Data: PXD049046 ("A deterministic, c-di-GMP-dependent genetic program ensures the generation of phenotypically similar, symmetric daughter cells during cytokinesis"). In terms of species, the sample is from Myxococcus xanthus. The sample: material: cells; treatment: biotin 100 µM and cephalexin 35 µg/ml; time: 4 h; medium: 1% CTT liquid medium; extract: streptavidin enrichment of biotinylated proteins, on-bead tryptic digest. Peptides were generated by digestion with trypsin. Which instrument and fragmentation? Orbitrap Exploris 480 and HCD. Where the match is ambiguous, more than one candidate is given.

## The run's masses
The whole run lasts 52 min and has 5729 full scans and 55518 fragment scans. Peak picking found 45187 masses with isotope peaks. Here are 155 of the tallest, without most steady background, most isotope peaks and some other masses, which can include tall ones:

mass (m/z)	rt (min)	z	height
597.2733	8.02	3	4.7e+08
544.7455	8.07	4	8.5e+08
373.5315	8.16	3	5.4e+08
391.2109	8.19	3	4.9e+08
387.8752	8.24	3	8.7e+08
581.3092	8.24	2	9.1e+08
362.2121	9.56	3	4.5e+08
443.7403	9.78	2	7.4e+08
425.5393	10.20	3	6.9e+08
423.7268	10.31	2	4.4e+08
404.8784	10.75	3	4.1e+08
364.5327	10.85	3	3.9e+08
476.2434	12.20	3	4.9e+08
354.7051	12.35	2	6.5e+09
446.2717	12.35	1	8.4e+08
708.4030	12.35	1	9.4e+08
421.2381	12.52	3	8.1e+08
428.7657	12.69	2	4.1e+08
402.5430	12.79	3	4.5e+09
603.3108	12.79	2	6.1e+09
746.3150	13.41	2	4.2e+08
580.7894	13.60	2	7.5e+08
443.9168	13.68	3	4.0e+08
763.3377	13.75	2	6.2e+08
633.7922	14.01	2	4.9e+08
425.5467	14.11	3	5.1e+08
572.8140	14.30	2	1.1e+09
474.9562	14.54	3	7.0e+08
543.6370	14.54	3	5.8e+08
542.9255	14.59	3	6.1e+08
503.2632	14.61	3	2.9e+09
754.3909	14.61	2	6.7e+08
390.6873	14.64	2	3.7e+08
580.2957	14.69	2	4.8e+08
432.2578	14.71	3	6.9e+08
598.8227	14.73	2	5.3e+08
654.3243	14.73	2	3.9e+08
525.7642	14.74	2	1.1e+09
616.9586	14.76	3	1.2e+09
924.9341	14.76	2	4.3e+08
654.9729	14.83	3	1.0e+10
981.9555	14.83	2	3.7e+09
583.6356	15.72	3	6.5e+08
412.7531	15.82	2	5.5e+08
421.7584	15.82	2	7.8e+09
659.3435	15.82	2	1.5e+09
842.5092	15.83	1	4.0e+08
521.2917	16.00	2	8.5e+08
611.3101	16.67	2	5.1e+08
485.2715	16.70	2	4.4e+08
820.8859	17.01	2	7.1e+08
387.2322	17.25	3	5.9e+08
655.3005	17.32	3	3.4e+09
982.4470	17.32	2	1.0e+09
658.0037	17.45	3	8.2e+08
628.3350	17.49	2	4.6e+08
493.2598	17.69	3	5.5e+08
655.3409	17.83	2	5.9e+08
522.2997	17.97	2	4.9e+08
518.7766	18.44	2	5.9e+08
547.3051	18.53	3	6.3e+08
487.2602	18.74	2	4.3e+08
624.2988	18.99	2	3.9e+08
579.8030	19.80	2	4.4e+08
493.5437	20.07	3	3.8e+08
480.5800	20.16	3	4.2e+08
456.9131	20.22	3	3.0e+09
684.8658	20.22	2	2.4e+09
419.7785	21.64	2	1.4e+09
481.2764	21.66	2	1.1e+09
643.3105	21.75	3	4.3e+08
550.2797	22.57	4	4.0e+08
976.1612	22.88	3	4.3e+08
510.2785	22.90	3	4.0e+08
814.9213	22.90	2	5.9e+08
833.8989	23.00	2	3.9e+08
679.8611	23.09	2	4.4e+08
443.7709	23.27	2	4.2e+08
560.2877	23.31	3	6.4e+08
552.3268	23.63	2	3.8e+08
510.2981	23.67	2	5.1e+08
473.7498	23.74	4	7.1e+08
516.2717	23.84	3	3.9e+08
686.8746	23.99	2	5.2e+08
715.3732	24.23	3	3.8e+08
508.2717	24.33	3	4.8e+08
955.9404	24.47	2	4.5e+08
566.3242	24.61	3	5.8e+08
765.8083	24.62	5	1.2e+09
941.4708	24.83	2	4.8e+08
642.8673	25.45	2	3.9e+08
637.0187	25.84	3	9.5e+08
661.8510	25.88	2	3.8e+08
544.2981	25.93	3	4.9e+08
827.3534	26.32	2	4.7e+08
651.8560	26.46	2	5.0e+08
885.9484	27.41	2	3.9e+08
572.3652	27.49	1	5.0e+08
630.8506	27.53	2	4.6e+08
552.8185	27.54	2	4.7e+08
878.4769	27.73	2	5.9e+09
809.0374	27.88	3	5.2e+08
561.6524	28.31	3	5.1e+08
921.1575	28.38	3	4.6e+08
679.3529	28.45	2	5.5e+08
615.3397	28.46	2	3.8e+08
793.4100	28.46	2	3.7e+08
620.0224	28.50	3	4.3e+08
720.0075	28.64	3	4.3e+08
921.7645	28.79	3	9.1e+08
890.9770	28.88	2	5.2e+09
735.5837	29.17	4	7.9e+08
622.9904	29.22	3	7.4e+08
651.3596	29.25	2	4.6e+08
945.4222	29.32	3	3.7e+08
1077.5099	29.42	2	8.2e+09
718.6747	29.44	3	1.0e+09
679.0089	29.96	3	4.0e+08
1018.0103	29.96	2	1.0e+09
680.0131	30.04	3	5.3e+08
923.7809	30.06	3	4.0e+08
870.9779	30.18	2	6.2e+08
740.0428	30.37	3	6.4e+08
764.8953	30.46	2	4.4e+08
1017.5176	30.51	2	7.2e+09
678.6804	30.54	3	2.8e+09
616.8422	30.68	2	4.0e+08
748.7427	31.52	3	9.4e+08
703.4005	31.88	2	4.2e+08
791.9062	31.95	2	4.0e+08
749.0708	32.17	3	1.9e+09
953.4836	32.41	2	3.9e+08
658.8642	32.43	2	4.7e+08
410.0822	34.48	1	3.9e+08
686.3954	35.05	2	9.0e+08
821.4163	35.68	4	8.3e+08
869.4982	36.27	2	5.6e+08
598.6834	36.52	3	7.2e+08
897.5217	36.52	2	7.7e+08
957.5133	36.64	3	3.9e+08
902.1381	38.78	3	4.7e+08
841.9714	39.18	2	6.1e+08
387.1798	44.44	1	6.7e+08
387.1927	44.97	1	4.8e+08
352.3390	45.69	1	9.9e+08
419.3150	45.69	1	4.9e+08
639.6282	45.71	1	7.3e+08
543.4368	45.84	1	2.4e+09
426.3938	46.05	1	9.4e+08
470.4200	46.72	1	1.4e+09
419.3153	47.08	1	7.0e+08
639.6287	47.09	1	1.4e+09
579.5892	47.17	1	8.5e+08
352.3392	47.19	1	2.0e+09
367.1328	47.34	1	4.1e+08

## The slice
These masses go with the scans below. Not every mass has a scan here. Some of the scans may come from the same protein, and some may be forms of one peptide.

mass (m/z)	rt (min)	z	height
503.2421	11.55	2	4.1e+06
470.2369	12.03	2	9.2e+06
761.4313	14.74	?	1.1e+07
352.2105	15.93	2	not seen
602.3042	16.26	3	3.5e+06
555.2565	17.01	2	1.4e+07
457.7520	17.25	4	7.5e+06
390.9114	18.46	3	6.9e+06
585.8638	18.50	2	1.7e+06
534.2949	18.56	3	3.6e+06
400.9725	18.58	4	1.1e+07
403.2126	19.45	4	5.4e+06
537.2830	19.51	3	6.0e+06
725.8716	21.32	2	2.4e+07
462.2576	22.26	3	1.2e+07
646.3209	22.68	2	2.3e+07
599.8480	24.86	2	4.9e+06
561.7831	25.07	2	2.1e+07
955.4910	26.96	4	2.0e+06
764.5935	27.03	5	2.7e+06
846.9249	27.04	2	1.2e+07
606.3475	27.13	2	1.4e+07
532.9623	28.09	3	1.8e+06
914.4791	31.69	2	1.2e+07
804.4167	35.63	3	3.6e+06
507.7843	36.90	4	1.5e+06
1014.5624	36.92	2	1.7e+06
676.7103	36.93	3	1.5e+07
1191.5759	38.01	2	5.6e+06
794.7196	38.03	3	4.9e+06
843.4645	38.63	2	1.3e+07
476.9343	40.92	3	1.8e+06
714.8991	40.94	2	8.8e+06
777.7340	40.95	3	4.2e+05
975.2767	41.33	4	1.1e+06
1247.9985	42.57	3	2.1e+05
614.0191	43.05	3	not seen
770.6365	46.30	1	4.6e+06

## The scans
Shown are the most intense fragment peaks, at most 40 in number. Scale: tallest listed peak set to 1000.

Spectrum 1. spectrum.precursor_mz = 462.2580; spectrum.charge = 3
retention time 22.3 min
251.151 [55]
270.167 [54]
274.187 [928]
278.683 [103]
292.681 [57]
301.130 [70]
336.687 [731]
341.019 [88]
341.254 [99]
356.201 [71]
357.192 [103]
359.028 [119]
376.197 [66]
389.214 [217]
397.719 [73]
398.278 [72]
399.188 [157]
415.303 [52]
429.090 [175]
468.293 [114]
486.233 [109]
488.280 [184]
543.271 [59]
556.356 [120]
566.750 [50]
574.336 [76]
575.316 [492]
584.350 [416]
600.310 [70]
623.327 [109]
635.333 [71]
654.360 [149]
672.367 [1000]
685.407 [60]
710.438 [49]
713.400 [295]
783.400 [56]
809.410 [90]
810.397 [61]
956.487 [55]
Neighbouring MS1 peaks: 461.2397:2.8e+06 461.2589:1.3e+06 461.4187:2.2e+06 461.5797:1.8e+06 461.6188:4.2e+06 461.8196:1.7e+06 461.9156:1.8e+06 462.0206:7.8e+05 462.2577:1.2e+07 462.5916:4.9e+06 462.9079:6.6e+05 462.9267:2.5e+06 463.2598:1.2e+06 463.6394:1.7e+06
Fragment assignments:
y2+: 274.187
b5++: 292.681
y6++: 336.687
b3+: 341.254
internal LGW: 357.192
y3+: 389.214
b4+: 398.278
internal PSVD: 399.188
internal LGWE: 486.233
y4+: 488.280
y5+: 575.316
b5+: 584.350
y6-H2O+: 654.360
y6+: 672.367
a6+: 685.407
b6+: 713.400
y7-H2O+: 783.400
Leading candidate: KVLGWEPSVDVR [confident, 99%]

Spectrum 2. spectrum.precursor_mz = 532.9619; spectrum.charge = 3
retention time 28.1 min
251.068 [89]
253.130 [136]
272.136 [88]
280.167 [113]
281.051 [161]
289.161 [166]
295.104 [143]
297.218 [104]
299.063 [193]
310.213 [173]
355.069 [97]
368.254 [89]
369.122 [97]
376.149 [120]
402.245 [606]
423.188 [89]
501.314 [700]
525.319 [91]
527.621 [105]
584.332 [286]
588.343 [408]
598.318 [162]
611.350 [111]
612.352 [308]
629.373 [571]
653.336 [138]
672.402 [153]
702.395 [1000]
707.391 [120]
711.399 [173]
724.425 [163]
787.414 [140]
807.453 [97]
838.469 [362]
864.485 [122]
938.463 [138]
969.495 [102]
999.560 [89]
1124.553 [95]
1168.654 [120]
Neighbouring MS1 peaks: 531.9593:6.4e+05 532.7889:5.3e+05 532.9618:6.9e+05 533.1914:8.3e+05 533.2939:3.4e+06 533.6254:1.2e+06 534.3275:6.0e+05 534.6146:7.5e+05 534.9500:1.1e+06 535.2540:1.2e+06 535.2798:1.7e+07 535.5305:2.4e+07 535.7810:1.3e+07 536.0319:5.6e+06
Fragment assignments:
y10++: 584.332
b6+: 598.318
b7+: 711.399
y6+: 787.414
y8+: 999.560
Leading candidate: KSDVPALVNHFLEK [fairly confident, 90%]

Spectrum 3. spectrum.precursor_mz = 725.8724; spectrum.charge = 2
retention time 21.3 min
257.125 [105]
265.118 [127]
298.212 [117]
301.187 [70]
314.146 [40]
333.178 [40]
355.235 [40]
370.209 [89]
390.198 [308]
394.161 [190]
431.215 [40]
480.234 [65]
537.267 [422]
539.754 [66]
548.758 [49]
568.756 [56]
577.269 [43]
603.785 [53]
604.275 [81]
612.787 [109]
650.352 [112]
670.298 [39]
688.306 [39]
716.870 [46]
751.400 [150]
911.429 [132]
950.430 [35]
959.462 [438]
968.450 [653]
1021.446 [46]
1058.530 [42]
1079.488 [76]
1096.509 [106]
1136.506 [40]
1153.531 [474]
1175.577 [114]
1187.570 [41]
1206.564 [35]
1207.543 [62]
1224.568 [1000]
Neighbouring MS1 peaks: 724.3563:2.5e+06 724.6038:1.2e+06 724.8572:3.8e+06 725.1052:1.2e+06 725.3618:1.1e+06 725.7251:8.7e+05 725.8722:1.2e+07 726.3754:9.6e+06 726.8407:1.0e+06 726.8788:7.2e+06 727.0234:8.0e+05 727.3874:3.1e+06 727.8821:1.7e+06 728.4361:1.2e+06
Fragment assignments:
internal AGQ: 257.125
b3+: 298.212
internal AGQG: 314.146
y3+: 333.178
b4+: 355.235
internal IAGQ: 370.209
y4+: 390.198
y5+: 537.267
y10-H2O++: 539.754
y10++: 548.758
y11-NH3++: 568.756
y11++: 577.269
y12-H2O++: 603.785
y12-NH3++: 604.275
y12++: 612.787
y6+: 650.352
p-H2O++: 716.870
y7+: 751.400
y8+: 911.429
y9+: 968.450
y10-NH3+: 1079.488
y10+: 1096.509
y11-NH3+: 1136.506
y11+: 1153.531
y12-H2O+: 1206.564
y12-NH3+: 1207.543
y12+: 1224.568
Leading candidate: LIAGQGC[Carbamidomethyl]TIFGEGK [confident, 99%]

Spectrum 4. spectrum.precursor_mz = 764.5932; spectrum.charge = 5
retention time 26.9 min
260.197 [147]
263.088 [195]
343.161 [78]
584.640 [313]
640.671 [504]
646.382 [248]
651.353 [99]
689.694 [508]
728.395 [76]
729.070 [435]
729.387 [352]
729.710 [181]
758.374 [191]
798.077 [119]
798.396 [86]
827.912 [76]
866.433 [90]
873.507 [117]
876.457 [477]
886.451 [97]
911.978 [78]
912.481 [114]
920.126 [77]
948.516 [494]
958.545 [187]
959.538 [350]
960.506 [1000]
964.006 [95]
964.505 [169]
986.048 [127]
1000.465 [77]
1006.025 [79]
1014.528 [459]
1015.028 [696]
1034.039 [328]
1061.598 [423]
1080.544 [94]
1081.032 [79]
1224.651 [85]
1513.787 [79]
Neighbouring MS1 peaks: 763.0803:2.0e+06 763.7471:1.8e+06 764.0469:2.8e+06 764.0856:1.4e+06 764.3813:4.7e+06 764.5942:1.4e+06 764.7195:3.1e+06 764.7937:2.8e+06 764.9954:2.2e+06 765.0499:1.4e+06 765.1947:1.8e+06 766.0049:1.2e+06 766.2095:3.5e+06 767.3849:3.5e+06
Fragment assignments:
internal QDV: 343.161
y16+++: 584.640
y18+++: 640.671
y19+++: 689.694
y16++: 876.457
y17++: 911.978
y17++ M+1: 912.481
y25+++: 920.126
b10+: 948.516
y18++: 960.506
y19++: 1034.039
b11+: 1061.598
b12+: 1224.651
Leading candidate: KVIFSSTGGAIYGEQDVFPAPESHPTRPISPYGVSK [tentative, 60%]

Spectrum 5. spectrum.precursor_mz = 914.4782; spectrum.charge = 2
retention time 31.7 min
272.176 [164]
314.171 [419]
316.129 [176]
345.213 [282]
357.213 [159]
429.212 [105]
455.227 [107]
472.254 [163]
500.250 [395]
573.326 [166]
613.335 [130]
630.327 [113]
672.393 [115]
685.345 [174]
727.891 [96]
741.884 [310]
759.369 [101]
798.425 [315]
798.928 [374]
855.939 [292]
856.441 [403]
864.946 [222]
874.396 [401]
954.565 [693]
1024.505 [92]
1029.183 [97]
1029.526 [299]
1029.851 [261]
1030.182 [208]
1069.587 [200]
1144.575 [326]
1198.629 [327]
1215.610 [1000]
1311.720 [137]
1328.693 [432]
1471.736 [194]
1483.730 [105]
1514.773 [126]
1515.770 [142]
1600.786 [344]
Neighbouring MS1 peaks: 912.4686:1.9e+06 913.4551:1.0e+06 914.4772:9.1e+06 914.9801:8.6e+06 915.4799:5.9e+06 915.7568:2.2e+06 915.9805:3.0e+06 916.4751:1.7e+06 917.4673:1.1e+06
Fragment assignments:
b3+: 314.171
y3+: 345.213
internal LEW: 429.212
a4+: 472.254
b4+: 500.250
y5+: 573.326
b5+: 613.335
y6+: 672.393
y10+: 1144.575
y11+: 1215.610
y12+: 1328.693
b13+: 1483.730
y13+: 1514.773
y13+ M+1: 1515.770
Leading candidate: ALEWIADDELVEVTPK [fairly confident, 90%]
Apparently also in the isolation window: VKEC[Carbamidomethyl]IEDPERLLLDV/2 at m/z 914.48, with b3+ 357.213, b5+ 630.327, b6+ 759.369, b7+ 874.396, y8+ 954.565, y9+ 1069.587, y10+ 1198.629, y11+ 1311.720, y12+ 1471.736, y13+ 1600.786

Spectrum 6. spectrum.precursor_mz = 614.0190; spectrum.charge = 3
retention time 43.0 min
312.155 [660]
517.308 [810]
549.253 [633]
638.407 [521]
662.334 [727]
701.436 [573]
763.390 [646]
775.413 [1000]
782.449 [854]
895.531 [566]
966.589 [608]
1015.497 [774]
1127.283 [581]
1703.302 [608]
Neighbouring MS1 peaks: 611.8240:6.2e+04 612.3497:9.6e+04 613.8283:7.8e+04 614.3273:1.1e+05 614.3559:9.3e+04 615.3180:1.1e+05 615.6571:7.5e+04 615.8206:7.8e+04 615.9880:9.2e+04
Fragment assignments:
y4+: 549.253
y5+: 662.334
y6+: 775.413
b8+: 782.449
b9+: 895.531
b10+: 966.589
Leading candidate: VVGRGELALAVIIENMR [fairly confident, 90%]

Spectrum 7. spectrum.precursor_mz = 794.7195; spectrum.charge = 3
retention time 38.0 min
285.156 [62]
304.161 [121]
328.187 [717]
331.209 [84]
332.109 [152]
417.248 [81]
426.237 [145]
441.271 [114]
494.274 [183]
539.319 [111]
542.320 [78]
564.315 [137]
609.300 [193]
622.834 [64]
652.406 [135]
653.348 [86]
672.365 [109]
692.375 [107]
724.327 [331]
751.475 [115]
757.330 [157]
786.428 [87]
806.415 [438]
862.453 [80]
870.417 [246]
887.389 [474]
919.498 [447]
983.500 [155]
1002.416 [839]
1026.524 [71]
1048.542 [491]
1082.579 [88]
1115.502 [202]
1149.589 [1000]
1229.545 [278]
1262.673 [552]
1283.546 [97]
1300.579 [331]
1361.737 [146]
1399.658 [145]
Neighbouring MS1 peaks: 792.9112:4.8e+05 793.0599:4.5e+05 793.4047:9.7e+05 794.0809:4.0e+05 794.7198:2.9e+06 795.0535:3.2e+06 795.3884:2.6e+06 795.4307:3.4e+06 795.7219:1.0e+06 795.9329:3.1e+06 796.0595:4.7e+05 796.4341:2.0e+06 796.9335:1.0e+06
Fragment assignments:
internal VAN: 285.156
y3+: 331.209
b3+: 332.109
internal PSLQ: 426.237
y4+: 494.274
internal PSLQL: 539.319
y5+: 609.300
internal PSLQLL: 652.406
y6+: 724.327
b7+: 757.330
b8+: 870.417
y7+: 887.389
b9+: 983.500
y8+: 1002.416
b10+: 1082.579
y9+: 1115.502
y10+: 1229.545
y11-NH3+: 1283.546
y11+: 1300.579
y12+: 1399.658
Leading candidate: SDEPSLQLLVANLDYDDYVGR [confident, 99%]
Apparently also in the isolation window: DIVLTELNQFIER/2 at m/z 795.43, with y2+ 304.161, b3+ 328.187, y3+ 417.248, b4+ 441.271, b5+ 542.320, y4+ 564.315, y5+ 692.375, y6+ 806.415, y7+ 919.498, y8+ 1048.542, y9+ 1149.589, y10+ 1262.673, y11+ 1361.737

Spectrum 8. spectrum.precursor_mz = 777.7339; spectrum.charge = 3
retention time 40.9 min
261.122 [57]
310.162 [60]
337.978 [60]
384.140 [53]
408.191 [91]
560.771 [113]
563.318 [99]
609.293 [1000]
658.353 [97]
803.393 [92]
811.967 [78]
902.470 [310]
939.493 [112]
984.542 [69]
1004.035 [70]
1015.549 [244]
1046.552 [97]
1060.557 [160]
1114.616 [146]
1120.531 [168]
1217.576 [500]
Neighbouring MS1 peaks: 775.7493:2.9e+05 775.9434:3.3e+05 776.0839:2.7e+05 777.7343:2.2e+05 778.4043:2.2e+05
Fragment assignments:
y10++: 560.771
y11++: 609.293
b7+: 803.393
b8+: 902.470
b9+: 1015.549
b10+: 1114.616
y10+: 1120.531
y11+: 1217.576
Leading candidate: SLKDMLDVLVPPAEVESFGER [fairly confident, 90%]

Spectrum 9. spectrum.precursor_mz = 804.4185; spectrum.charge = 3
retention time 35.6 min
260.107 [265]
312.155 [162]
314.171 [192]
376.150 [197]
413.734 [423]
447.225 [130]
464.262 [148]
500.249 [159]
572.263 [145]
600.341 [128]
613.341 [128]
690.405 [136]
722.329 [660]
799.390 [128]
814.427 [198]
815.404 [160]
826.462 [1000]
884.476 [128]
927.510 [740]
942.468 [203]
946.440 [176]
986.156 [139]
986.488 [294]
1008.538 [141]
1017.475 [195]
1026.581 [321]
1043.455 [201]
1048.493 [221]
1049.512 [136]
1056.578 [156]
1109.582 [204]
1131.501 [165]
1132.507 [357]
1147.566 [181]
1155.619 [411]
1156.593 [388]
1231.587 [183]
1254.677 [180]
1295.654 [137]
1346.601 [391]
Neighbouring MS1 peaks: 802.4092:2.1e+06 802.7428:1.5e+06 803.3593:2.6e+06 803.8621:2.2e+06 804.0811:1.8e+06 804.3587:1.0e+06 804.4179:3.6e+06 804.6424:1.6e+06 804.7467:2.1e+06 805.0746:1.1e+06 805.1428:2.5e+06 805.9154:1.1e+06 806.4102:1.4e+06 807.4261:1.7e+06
Fragment assignments:
b3+: 314.171
y5++: 413.734
y6++: 464.262
b4+: 500.249
b5+: 613.341
b7+: 799.390
y5+: 826.462
y6+: 927.510
y7+: 1026.581
b9+: 1043.455
y8+: 1155.619
y9+: 1254.677
Leading candidate: ALEWIADDELVEVTPK[Biotin]SIR via the M+1 peak [fairly confident, 90%]

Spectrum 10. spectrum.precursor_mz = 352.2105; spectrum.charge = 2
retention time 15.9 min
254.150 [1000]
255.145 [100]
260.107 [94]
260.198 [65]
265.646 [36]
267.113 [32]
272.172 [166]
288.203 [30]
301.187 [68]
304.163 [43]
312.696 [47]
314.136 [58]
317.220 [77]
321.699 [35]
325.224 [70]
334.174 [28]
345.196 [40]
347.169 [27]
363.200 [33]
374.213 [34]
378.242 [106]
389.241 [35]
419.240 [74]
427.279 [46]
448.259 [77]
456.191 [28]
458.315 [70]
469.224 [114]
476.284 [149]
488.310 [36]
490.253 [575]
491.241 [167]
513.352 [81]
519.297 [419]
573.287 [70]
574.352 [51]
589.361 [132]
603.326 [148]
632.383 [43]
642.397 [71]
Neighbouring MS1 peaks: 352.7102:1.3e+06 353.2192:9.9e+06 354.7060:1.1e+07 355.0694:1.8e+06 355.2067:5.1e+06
Fragment assignments:
y2+: 260.198
y3+: 317.220
y4+: 448.259
y5+: 519.297
y6+: 632.383
Leading candidate: ALAMGLK [fairly confident, 90%]

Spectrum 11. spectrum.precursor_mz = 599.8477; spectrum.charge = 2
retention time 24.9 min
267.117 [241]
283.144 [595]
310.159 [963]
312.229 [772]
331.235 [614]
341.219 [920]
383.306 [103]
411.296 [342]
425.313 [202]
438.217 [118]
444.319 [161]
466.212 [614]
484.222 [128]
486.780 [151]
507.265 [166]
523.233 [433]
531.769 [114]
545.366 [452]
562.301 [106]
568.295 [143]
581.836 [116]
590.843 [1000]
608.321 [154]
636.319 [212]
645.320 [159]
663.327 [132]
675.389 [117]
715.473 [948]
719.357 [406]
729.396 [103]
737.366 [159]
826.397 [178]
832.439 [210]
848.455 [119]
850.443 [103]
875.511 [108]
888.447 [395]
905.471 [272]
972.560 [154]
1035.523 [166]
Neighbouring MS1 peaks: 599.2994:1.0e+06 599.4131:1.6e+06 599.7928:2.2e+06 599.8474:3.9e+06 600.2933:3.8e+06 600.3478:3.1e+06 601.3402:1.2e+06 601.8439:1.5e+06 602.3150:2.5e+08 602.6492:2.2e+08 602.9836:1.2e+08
Fragment assignments:
y3+: 331.235
y4+: 444.319
b2-H2O+: 466.212
b2+: 484.222
b3-H2O+: 523.233
y5+: 545.366
p-H2O++: 590.843
b4-H2O+: 636.319
y7+: 715.473
b5-H2O+: 737.366
b6-H2O+: 850.443
Leading candidate: EK[Biotin]GITILAK [fairly confident, 90%]

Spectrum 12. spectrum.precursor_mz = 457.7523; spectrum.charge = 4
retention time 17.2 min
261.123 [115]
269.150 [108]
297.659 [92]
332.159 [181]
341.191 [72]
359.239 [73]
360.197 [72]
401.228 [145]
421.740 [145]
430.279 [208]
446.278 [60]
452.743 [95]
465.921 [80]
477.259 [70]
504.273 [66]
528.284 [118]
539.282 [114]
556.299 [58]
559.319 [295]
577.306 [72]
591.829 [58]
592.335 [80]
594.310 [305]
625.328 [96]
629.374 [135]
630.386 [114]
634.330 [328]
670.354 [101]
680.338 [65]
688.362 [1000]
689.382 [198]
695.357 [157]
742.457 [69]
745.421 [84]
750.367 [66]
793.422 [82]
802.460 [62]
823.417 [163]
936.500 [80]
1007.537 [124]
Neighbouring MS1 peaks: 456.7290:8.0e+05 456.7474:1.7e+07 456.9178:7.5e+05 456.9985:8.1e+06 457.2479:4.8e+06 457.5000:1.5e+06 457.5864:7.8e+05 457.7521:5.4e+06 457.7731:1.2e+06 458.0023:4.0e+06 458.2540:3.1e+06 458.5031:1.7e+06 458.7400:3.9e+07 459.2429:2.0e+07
Fragment assignments:
y5++: 297.659
internal PYA: 332.159
y3+: 360.197
y12+++: 465.921
y9++: 504.273
y14+++: 539.282
y5+: 594.310
y11-H2O++: 625.328
y11++: 634.330
y6+: 695.357
y7+: 823.417
y8+: 936.500
y9+: 1007.537
Leading candidate: VIGYKPYAIQTPHGQR [confident, 99%]

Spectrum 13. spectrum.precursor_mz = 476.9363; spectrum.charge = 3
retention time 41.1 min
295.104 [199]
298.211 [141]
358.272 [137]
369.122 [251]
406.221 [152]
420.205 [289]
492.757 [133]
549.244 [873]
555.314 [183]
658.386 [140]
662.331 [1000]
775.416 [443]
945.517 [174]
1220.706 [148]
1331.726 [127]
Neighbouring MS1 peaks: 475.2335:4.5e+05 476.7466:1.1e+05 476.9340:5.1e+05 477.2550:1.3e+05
Against scan 6, this peptide measures about 411.25 Da lighter. The peaks in common include that scan's y4+, y5+ and y6+.
Fragment assignments:
internal LAL: 298.211
y3+: 420.205
y4+: 549.244
b6+: 555.314
y5+: 662.331
y6+: 775.416
y8+: 945.517
Leading candidate: GELALAVIIENMR [confident, 99%]

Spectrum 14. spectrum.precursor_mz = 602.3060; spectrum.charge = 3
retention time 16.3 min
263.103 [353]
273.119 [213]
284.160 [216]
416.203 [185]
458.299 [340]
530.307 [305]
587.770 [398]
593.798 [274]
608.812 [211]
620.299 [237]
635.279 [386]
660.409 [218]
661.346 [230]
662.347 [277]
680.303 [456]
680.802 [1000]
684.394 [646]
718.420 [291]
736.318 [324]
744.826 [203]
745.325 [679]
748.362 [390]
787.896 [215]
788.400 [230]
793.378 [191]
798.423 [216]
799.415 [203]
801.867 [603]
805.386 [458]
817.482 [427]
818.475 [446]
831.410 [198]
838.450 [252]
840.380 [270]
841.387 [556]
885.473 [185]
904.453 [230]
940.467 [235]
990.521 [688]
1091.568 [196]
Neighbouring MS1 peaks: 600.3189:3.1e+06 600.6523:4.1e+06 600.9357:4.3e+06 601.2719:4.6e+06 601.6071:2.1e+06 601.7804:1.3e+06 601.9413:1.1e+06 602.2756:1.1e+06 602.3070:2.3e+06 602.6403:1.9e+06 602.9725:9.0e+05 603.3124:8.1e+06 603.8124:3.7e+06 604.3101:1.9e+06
Fragment assignments:
b7-H2O++: 416.203
y4+: 458.299
b5+: 635.279
y6+: 684.394
b6+: 748.362
b7-H2O+: 831.410
y8+: 885.473
Leading candidate: REGYELTASNPEPITK [fairly confident, 90%]

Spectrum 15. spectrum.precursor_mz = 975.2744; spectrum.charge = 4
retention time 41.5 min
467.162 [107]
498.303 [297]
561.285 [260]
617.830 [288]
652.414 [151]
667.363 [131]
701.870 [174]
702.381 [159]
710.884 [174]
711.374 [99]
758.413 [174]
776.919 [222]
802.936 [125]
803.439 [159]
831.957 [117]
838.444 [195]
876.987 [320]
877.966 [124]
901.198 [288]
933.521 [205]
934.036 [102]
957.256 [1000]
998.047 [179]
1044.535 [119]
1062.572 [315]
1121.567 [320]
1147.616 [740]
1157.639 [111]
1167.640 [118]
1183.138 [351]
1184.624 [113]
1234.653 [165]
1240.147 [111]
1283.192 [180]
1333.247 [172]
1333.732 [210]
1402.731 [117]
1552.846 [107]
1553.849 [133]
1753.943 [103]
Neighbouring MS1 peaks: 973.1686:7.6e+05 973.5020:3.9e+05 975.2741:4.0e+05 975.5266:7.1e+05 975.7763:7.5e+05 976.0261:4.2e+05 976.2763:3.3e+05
Fragment assignments:
b4+: 498.303
b11++: 561.285
b12++: 617.830
y6+: 652.414
b13++: 667.363
b14-H2O++: 701.870
b14++: 710.884
b15-H2O++: 758.413
y15++: 776.919
b16++: 802.936
b16++ M+1: 803.439
b8+: 838.444
y17++: 876.987
y18++: 933.521
y19++: 998.047
y20++: 1062.572
b11+: 1121.567
y22++: 1147.616
y23++: 1183.138
b12+: 1234.653
y25++: 1283.192
b13+: 1333.732
b14-H2O+: 1402.731
y15+: 1552.846
y15+ M+1: 1553.849
Leading candidate: RVEIPDAGPGEIVSIAGIEEISIGDTIADAEKPVALPR [fairly confident, 90%]

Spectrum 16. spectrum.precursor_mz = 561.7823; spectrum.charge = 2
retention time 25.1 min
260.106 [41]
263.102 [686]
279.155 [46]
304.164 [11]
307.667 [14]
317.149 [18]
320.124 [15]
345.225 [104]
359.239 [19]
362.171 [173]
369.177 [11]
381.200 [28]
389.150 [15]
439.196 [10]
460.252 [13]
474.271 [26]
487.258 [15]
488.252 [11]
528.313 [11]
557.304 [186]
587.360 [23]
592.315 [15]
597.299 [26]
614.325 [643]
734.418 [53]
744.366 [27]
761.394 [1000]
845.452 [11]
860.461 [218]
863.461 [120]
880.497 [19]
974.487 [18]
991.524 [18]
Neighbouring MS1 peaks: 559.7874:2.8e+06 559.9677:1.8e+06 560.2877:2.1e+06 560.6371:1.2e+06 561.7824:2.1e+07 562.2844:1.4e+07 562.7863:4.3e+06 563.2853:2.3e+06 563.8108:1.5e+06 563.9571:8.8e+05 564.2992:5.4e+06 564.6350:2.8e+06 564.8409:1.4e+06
Fragment assignments:
b2+: 263.102
y5++: 279.155
internal VFG: 304.164
y6++: 307.667
y3+: 345.225
b3+: 362.171
internal GPDV: 369.177
y7++: 381.200
y4+: 460.252
y5+: 557.304
y6-NH3+: 597.299
y6+: 614.325
y7-NH3+: 744.366
y7+: 761.394
y8+: 860.461
Leading candidate: DFVFGPDVAR [confident, 99%]
Apparently also in the isolation window: MQEFIDALR/2 at m/z 561.78, with b2+ 260.106, y3+ 359.239, b3+ 389.150, y4+ 474.271, y6+ 734.418, y7+ 863.461, y8+ 991.524

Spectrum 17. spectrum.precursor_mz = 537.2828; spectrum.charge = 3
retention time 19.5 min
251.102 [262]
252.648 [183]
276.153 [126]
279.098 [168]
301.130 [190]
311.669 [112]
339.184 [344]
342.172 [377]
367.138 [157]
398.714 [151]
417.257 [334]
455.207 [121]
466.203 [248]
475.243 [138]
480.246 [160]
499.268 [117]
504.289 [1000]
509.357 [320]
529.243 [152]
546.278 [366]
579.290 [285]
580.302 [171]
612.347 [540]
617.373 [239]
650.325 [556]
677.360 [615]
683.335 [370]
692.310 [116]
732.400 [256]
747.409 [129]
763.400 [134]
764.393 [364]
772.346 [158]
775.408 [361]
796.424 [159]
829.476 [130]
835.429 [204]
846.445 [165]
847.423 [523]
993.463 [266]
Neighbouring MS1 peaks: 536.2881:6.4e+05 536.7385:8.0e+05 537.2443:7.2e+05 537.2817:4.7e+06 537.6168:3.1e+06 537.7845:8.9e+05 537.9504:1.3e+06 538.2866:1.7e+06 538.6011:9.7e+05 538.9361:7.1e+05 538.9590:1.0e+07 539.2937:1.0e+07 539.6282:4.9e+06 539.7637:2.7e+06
Fragment assignments:
y5++: 252.648
b4+: 367.138
y4+: 417.257
b5+: 466.203
y14+++: 499.268
y5+: 504.289
b6+: 579.290
y6+: 617.373
b7+: 650.325
y7+: 732.400
y8+: 847.423
b10+: 993.463
Leading candidate: GGHDVIALDDLSGGKR [confident, 99%]

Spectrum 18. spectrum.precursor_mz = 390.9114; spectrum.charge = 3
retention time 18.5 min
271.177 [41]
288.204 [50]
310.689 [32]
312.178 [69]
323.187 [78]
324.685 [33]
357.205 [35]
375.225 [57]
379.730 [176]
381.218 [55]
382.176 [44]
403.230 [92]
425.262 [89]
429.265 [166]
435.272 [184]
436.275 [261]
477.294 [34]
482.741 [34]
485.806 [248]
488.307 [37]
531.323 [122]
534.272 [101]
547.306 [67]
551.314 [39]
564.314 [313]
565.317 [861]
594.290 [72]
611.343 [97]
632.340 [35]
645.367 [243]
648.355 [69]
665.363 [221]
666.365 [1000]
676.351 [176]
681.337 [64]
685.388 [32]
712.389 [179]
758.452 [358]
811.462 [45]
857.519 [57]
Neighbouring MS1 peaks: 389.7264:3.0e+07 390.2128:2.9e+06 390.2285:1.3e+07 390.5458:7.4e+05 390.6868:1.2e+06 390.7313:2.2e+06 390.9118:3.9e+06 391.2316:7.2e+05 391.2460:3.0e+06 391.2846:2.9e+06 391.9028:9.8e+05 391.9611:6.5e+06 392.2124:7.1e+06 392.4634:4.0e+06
Fragment assignments:
y5++: 323.187
y6++: 379.730
y3+: 403.230
y7++: 429.265
y8-NH3++: 477.294
y8++: 485.806
y4+: 531.323
y5+: 645.367
y6+: 758.452
y7+: 857.519
Leading candidate: TVLVINKIDR [confident, 98%]
Apparently also in the isolation window: ANATVTWLHR/3 at m/z 390.21, with y2+ 312.178, y3+ 425.262, y4+ 611.343, y5+ 712.389, y6+ 811.462

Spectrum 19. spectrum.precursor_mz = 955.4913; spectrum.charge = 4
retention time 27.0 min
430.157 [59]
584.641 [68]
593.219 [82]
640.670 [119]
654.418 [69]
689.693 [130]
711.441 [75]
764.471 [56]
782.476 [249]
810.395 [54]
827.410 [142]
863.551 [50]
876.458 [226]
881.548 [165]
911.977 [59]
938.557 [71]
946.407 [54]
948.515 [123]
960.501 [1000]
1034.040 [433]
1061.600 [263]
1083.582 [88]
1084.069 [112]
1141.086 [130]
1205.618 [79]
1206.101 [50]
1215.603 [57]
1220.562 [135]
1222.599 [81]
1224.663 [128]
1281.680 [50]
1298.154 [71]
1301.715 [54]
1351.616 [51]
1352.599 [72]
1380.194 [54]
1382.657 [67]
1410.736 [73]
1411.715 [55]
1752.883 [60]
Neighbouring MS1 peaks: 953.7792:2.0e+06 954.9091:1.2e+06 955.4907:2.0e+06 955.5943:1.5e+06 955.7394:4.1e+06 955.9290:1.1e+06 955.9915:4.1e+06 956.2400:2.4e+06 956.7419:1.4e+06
Fragment assignments:
internal GEQD: 430.157
y16+++: 584.641
y18+++: 640.670
y19+++: 689.693
b16++: 827.410
y16++: 876.458
y17++: 911.977
b10+: 948.515
y18++: 960.501
y19++: 1034.040
b11+: 1061.600
y21++: 1141.086
b12+: 1224.663
b13+: 1281.680
y24++: 1298.154
y12+: 1301.715
b14+: 1410.736
b17+: 1752.883
Leading candidate: KVIFSSTGGAIYGEQDVFPAPESHPTRPISPYGVSK [fairly confident, 90%]

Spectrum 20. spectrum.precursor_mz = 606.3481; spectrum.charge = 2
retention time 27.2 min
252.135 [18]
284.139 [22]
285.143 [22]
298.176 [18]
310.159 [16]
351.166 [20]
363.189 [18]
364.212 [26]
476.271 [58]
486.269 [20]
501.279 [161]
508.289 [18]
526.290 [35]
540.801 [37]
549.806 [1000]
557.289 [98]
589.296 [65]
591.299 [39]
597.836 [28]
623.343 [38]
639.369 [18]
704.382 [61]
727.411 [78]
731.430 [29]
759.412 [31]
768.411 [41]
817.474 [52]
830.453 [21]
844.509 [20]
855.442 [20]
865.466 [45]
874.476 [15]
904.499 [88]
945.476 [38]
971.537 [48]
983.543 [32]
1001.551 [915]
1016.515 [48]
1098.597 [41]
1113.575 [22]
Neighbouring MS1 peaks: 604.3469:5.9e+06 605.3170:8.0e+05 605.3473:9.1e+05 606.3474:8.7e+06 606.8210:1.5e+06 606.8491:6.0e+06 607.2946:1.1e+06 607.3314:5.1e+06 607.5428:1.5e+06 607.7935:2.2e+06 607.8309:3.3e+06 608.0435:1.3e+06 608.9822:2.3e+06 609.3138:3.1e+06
Fragment assignments:
internal PSL: 298.176
y3+: 363.189
y4+: 476.271
y9++: 501.279
internal PSLLD: 526.290
y10-H2O++: 540.801
y10++: 549.806
y5+: 591.299
p-NH3++: 597.836
internal PPSLLD: 623.343
internal PSLLDL: 639.369
y6+: 704.382
y7+: 817.474
y8+: 904.499
y9-H2O+: 983.543
y9+: 1001.551
y10+: 1098.597
Leading candidate: LPPSLLDLESK [confident, 99%]

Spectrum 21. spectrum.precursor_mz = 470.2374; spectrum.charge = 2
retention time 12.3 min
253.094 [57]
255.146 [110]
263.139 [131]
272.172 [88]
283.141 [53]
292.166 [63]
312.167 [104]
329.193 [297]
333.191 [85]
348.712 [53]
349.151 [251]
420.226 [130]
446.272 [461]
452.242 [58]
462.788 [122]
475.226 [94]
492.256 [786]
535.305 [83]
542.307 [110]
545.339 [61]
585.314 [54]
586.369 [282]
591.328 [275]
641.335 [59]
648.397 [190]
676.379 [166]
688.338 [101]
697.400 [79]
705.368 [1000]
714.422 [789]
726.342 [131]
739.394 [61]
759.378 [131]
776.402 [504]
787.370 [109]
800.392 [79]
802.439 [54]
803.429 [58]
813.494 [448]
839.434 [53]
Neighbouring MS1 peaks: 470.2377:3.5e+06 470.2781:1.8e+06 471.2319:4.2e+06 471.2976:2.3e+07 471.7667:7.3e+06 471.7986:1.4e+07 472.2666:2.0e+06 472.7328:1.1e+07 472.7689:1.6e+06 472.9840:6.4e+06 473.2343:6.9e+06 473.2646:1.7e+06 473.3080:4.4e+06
Fragment assignments:
y2-NH3+: 255.146
internal VY: 263.139
y2+: 272.172
y3-NH3+: 312.167
y3+: 329.193
b3+: 349.151
y4-NH3+: 475.226
y4+: 492.256
y5+: 591.328
y6-NH3+: 688.338
y6+: 705.368
y7-NH3+: 759.378
y7+: 776.402
Leading candidate: YANVYGPR [confident, 99%]

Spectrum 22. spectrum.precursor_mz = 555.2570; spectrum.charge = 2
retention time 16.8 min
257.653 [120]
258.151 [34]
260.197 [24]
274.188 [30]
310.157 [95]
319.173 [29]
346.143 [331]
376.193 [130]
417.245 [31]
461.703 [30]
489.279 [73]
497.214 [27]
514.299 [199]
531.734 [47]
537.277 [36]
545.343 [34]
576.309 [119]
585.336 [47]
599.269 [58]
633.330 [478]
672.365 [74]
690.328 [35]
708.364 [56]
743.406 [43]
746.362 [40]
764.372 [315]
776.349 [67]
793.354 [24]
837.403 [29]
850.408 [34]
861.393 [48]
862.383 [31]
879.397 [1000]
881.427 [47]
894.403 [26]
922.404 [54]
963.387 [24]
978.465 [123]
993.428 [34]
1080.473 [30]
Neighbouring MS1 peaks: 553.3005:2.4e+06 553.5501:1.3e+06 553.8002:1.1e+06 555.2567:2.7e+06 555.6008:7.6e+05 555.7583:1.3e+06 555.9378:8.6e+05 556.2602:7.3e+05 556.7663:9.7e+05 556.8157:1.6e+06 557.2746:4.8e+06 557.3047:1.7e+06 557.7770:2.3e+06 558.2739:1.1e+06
Fragment assignments:
y3+: 319.173
b3+: 346.143
y4+: 376.193
y5+: 489.279
y6+: 576.309
y7+: 633.330
y8-H2O+: 746.362
y8+: 764.372
y9-H2O+: 861.393
y9+: 879.397
y10+: 978.465
Leading candidate: MVDMGSLGSGR [confident, 99%]

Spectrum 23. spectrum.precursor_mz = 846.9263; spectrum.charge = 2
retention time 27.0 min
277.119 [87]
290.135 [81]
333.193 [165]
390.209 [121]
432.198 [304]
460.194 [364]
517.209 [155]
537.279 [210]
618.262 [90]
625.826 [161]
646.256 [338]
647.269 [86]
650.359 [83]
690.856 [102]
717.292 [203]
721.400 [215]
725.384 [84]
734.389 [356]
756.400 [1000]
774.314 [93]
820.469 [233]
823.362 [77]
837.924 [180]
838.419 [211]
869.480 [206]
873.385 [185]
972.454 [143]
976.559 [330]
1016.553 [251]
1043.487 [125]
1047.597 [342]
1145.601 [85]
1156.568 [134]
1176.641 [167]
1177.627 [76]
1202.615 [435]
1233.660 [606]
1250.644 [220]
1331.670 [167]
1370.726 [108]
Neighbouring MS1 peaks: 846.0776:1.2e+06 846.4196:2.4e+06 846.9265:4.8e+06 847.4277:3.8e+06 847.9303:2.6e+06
Fragment assignments:
y3+: 390.209
a4+: 432.198
b4+: 460.194
b5+: 517.209
y4+: 537.279
a6+: 618.262
b6+: 646.256
y5+: 650.359
b7+: 717.292
y6+: 721.400
y14-H2O++: 725.384
y14++: 734.389
b8+: 774.314
y7+: 820.469
p-H2O++: 837.924
p-NH3++: 838.419
b9+: 873.385
b10+: 972.454
y9+: 976.559
b11+: 1043.487
y10+: 1047.597
b12+: 1156.568
y11+: 1176.641
y12+: 1233.660
y13+: 1370.726
Leading candidate: [Gln->pyro-Glu]-QNPHGEAGVVAIFSQR [confident, 99%]

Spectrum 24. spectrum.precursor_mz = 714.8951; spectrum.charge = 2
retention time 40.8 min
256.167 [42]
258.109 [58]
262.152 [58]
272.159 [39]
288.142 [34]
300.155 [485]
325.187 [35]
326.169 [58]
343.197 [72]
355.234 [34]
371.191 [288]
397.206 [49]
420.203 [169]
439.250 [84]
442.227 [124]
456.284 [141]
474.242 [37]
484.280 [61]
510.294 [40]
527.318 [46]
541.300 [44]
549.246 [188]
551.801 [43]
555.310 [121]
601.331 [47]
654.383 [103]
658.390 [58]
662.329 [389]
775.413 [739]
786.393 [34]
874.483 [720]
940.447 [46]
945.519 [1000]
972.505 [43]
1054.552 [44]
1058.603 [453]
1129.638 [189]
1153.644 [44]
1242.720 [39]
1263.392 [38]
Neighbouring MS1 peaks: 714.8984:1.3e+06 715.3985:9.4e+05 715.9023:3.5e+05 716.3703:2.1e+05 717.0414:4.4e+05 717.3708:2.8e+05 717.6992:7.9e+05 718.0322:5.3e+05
Same neutral mass as scan 13, at another charge and at about the same time. Shared peaks include scan 13's b6+, y3+, y4+, y5+, y6+ and y8+.
Fragment assignments:
internal ALA: 256.167
a3+: 272.159
b3+: 300.155
a4+: 343.197
internal ALAV: 355.234
b4+: 371.191
y3+: 420.203
a5+: 456.284
b5+: 484.280
a6+: 527.318
y4+: 549.246
b6+: 555.310
b7+: 654.383
y5+: 662.329
y6+: 775.413
y7+: 874.483
y8+: 945.519
y9+: 1058.603
y10+: 1129.638
y11+: 1242.720
Leading candidate: GELALAVIIENMR [confident, 99%]

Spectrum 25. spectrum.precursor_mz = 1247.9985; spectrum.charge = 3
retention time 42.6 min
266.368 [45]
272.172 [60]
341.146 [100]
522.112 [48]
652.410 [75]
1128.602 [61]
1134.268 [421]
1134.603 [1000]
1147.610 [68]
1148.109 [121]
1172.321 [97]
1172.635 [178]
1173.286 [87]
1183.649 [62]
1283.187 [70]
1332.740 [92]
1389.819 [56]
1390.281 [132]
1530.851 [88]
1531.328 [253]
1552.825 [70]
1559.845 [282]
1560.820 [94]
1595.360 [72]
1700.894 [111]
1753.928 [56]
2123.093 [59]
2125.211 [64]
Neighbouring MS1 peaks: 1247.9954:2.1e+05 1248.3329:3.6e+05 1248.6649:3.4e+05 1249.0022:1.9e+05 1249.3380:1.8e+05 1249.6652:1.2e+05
Compared with scan 15, this peptide measures about 156.09 Da lighter. The peaks in common include that scan's y6+, y15+, y22++ and y25++.
Fragment assignments:
y2+: 272.172
y6+: 652.410
y34+++: 1134.268
y34+++ M+1: 1134.603
y22++: 1147.610
y22++ M+1: 1148.109
y25++: 1283.187
y26++: 1332.740
y30++: 1530.851
y15+: 1552.825
y34++: 1700.894
Leading candidate: VEIPDAGPGEIVSIAGIEEISIGDTIADAEKPVALPR [tentative, 60%]

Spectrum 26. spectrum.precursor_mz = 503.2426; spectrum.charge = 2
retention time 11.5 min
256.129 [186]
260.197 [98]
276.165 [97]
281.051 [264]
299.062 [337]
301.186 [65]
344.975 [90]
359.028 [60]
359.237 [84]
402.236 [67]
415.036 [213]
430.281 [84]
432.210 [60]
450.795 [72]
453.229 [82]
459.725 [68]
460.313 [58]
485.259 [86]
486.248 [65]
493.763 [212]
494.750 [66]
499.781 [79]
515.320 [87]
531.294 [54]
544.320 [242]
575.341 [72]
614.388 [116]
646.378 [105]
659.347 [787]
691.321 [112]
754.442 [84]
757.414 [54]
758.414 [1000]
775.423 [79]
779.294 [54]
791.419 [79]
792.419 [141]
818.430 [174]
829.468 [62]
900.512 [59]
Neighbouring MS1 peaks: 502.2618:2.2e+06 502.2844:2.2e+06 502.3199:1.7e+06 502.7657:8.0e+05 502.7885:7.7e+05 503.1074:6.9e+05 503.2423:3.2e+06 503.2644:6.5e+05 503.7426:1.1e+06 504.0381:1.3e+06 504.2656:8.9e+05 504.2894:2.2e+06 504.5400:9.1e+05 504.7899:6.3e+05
Fragment assignments:
y3+: 359.237
y4+: 430.281
y8++: 459.725
y5+: 544.320
y6+: 659.347
y7+: 758.414
Leading candidate: SC[Carbamidomethyl]VDNALAR [confident, 99%]

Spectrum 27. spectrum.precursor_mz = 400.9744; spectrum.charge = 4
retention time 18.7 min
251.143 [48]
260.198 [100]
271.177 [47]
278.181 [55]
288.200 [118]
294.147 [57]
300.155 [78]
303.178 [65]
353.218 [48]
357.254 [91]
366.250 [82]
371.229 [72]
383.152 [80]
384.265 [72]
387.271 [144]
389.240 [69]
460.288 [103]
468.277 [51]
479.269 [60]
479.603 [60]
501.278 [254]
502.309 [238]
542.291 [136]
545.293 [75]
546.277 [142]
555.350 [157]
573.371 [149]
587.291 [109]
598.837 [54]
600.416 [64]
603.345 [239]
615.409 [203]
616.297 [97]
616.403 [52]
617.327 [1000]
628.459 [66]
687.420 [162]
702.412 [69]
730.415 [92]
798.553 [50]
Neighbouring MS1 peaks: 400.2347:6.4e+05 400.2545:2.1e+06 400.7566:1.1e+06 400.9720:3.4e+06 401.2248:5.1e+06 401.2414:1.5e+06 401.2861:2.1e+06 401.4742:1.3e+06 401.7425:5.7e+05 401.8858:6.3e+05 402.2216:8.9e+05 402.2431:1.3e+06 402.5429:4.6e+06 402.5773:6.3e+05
Fragment assignments:
y4++: 251.143
y2+: 303.178
y4+: 501.278
y9++: 542.291
y10++: 598.837
Leading candidate: FEKLPELKDPTQR [fairly confident, 90%]
Apparently also in the isolation window: ALDDLVR/2 at m/z 401.23, with b3+ 300.155, y3+ 387.271, y5+ 617.327, y6+ 730.415

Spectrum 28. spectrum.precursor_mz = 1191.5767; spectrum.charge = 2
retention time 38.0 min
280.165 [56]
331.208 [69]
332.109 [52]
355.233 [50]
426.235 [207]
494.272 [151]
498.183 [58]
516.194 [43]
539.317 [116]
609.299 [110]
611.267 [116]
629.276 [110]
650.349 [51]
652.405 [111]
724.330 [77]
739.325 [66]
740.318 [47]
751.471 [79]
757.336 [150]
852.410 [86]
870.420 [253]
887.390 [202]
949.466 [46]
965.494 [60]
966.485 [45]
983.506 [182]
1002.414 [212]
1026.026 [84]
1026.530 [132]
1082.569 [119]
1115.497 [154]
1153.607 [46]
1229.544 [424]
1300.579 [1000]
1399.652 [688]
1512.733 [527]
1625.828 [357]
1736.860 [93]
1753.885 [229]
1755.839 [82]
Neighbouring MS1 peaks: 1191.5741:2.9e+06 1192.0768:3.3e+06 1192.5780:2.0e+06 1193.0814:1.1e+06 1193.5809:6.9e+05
Same neutral mass as scan 7, at another charge and at about the same time. Recurring here: scan 7's y5+, y6+, y7+, y8+, y9+, y10+, y11+ and y12+.
Fragment assignments:
y3+: 331.208
b3+: 332.109
internal LQL: 355.233
internal PSLQ: 426.235
y4+: 494.272
b5-H2O+: 498.183
b5+: 516.194
internal PSLQL: 539.317
y5+: 609.299
b6-H2O+: 611.267
b6+: 629.276
internal PSLQLL: 652.405
y6+: 724.330
b7-H2O+: 739.325
b7-NH3+: 740.318
b7+: 757.336
b8-H2O+: 852.410
b8+: 870.420
y7+: 887.390
b9-H2O+: 965.494
b9-NH3+: 966.485
b9+: 983.506
y8+: 1002.414
y18++: 1026.026
y18++ M+1: 1026.530
b10+: 1082.569
y9+: 1115.497
b11+: 1153.607
y10+: 1229.544
y11+: 1300.579
y12+: 1399.652
y13+: 1512.733
y14+: 1625.828
y15-NH3+: 1736.860
y15+: 1753.885
b16-H2O+: 1755.839
Leading candidate: SDEPSLQLLVANLDYDDYVGR [confident, 99%]

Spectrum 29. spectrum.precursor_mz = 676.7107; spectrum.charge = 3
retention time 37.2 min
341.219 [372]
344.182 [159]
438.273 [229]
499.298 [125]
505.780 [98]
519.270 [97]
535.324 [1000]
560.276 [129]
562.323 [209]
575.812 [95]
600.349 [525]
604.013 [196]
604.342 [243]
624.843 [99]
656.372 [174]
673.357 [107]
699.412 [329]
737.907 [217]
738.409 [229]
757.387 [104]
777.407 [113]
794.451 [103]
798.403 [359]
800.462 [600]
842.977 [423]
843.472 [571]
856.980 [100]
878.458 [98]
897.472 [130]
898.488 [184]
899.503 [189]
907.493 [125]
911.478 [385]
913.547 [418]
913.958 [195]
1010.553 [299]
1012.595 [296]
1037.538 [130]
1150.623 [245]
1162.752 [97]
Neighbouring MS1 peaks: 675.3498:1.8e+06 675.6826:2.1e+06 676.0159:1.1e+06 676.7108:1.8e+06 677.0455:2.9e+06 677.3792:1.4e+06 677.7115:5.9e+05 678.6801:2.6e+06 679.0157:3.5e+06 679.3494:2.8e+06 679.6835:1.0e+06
Fragment assignments:
y3+: 341.219
b3+: 344.182
y4+: 438.273
y5+: 535.324
internal PLYDA: 560.276
y15+++: 562.323
y12++: 656.372
internal PLYDAI: 673.357
y13++: 737.907
y13++ M+1: 738.409
y14++: 794.451
y15++: 842.977
y15++ M+1: 843.472
y16-H2O++: 898.488
y8+: 899.503
y16++: 907.493
y9+: 1012.595
Leading candidate: TLEPLYDAIINHIPPPPK [confident, 99%]

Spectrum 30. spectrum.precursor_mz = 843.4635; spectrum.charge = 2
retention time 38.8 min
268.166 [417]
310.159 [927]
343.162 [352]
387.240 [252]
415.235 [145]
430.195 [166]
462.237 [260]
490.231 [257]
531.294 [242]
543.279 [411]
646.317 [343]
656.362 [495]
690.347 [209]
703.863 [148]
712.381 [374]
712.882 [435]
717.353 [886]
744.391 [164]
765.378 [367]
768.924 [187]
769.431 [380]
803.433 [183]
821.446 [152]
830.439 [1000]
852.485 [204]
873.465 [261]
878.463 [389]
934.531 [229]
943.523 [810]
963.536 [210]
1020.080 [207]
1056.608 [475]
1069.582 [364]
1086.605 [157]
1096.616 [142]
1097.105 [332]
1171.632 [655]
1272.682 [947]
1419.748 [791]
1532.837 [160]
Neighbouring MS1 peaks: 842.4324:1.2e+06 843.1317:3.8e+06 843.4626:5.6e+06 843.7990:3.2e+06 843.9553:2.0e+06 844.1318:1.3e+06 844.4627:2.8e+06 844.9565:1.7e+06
Fragment assignments: no ion series assigned
Leading candidate: no confident match
Seems to contain ions of: GPIFTDLLLADEINR/2 at m/z 843.96, with b3+ 268.166, b4+ 415.235, y5+ 646.317, y6+ 717.353, b7+ 744.391, y7+ 830.439, y8+ 943.523, y9+ 1056.608, y10+ 1171.632, y11+ 1272.682, y12+ 1419.748, y13+ 1532.837

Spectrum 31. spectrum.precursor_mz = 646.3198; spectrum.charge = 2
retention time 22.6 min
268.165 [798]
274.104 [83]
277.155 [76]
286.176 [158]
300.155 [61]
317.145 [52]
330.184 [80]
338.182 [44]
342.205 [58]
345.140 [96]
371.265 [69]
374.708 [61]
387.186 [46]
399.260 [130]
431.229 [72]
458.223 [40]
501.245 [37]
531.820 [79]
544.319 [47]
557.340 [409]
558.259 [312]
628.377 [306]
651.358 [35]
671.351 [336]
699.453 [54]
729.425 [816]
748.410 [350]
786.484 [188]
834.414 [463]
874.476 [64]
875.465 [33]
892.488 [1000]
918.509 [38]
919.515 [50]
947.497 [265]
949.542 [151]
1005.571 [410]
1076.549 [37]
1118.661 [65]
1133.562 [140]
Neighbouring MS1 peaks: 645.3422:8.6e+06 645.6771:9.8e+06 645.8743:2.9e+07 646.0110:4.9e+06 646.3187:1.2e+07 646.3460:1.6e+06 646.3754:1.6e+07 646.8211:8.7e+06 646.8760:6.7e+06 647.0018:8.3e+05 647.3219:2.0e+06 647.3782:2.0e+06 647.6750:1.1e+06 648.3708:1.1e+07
Fragment assignments:
internal SGE: 274.104
internal GEL: 300.155
a4+: 317.145
y2+: 338.182
b4+: 345.140
internal SGEL: 387.186
b5+: 458.223
y3+: 501.245
y5+: 671.351
y6+: 834.414
y7+: 947.497
y8+: 1076.549
y9+: 1133.562
Leading candidate: ASGELYLGYYR [confident, 99%]
Apparently also in the isolation window: ATILYTAPTAIR/2 at m/z 645.87, with b3+ 286.176, b4+ 399.260, y5+ 557.340, y6+ 628.377, y7+ 729.425, y8+ 892.488, y9+ 1005.571, y10+ 1118.661

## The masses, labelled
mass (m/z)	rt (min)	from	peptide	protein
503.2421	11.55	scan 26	SC[Carbamidomethyl]VDNALAR	galE
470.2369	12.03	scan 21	YANVYGPR	galE
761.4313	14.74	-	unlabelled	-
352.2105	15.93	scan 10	ALAMGLK	typA
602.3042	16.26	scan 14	REGYELTASNPEPITK	typA
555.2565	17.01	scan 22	MVDMGSLGSGR	typA
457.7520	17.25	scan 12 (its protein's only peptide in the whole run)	VIGYKPYAIQTPHGQR	Uncharacterized protein (A0AAE6KTB3) (rests on one peptide)
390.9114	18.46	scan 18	TVLVINKIDR	typA
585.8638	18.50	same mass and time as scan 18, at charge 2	TVLVINKIDR	typA
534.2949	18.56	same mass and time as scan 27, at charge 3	FEKLPELKDPTQR	Cytochrome c (A0A7Y4IMN0)
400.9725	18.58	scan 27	FEKLPELKDPTQR	Cytochrome c (A0A7Y4IMN0)
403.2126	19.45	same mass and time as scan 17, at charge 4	GGHDVIALDDLSGGKR	galE
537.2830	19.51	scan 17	GGHDVIALDDLSGGKR	galE
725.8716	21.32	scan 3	LIAGQGC[Carbamidomethyl]TIFGEGK	galE
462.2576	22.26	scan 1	KVLGWEPSVDVR	galE
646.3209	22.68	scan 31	ASGELYLGYYR	galE
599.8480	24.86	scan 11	EK[Biotin]GITILAK	typA
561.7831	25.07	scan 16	DFVFGPDVAR	galE
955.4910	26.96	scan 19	KVIFSSTGGAIYGEQDVFPAPESHPTRPISPYGVSK	galE
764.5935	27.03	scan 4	KVIFSSTGGAIYGEQDVFPAPESHPTRPISPYGVSK (uncertain)	galE, if the peptide is right
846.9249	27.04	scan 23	[Gln->pyro-Glu]-QNPHGEAGVVAIFSQR	galE
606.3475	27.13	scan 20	LPPSLLDLESK	Cytochrome c (A0A7Y4IMN0)
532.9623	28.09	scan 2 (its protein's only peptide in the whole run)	KSDVPALVNHFLEK	Mutant NtrC-like activator (Q6VMS0) (rests on one peptide)
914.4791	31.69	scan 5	ALEWIADDELVEVTPK	typA
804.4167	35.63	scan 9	ALEWIADDELVEVTPK[Biotin]SIR via the M+1 peak	typA
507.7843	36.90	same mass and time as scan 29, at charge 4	TLEPLYDAIINHIPPPPK	typA
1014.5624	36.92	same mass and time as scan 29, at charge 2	TLEPLYDAIINHIPPPPK	typA
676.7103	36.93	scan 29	TLEPLYDAIINHIPPPPK	typA
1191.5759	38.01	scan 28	SDEPSLQLLVANLDYDDYVGR	typA
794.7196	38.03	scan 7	SDEPSLQLLVANLDYDDYVGR	typA
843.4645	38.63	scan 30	unlabelled	-
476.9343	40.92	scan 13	GELALAVIIENMR	typA
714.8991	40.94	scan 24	GELALAVIIENMR	typA
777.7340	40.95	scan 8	SLKDMLDVLVPPAEVESFGER	PH domain-containing protein (A0AAE6G6C4)
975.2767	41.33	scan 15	RVEIPDAGPGEIVSIAGIEEISIGDTIADAEKPVALPR	typA
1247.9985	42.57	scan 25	VEIPDAGPGEIVSIAGIEEISIGDTIADAEKPVALPR (uncertain)	typA, if the peptide is right
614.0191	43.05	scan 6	VVGRGELALAVIIENMR	typA
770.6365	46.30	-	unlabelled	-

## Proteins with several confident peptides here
- Scans 1, 3, 16, 17, 19, 21, 23, 26 and 31: 9 peptides of UDP-glucose 4-epimerase (galE, Q1D6M2). These scans cover residues 23-38, 110-156, 168-205, 209-218 and 272-292 of its 314 residues. Scan 4 may belong here too.
- Scans 5, 6, 7, 9, 10, 11, 13, 14, 15, 18, 22, 24, 28 and 29: 12 peptides of Large ribosomal subunit assembly factor BipA (typA, Q1D6Z7). These scans cover residues 53-61, 118-134, 184-222, 264-301, 360-392, 428-438 and 569-587 of its 615 residues. Scan 25 may belong here too.
- Scans 20 and 27: 2 peptides of Cytochrome c (HNV28_24375, A0A7Y4IMN0). These scans cover residues 60-72 and 130-140 of its 197 residues.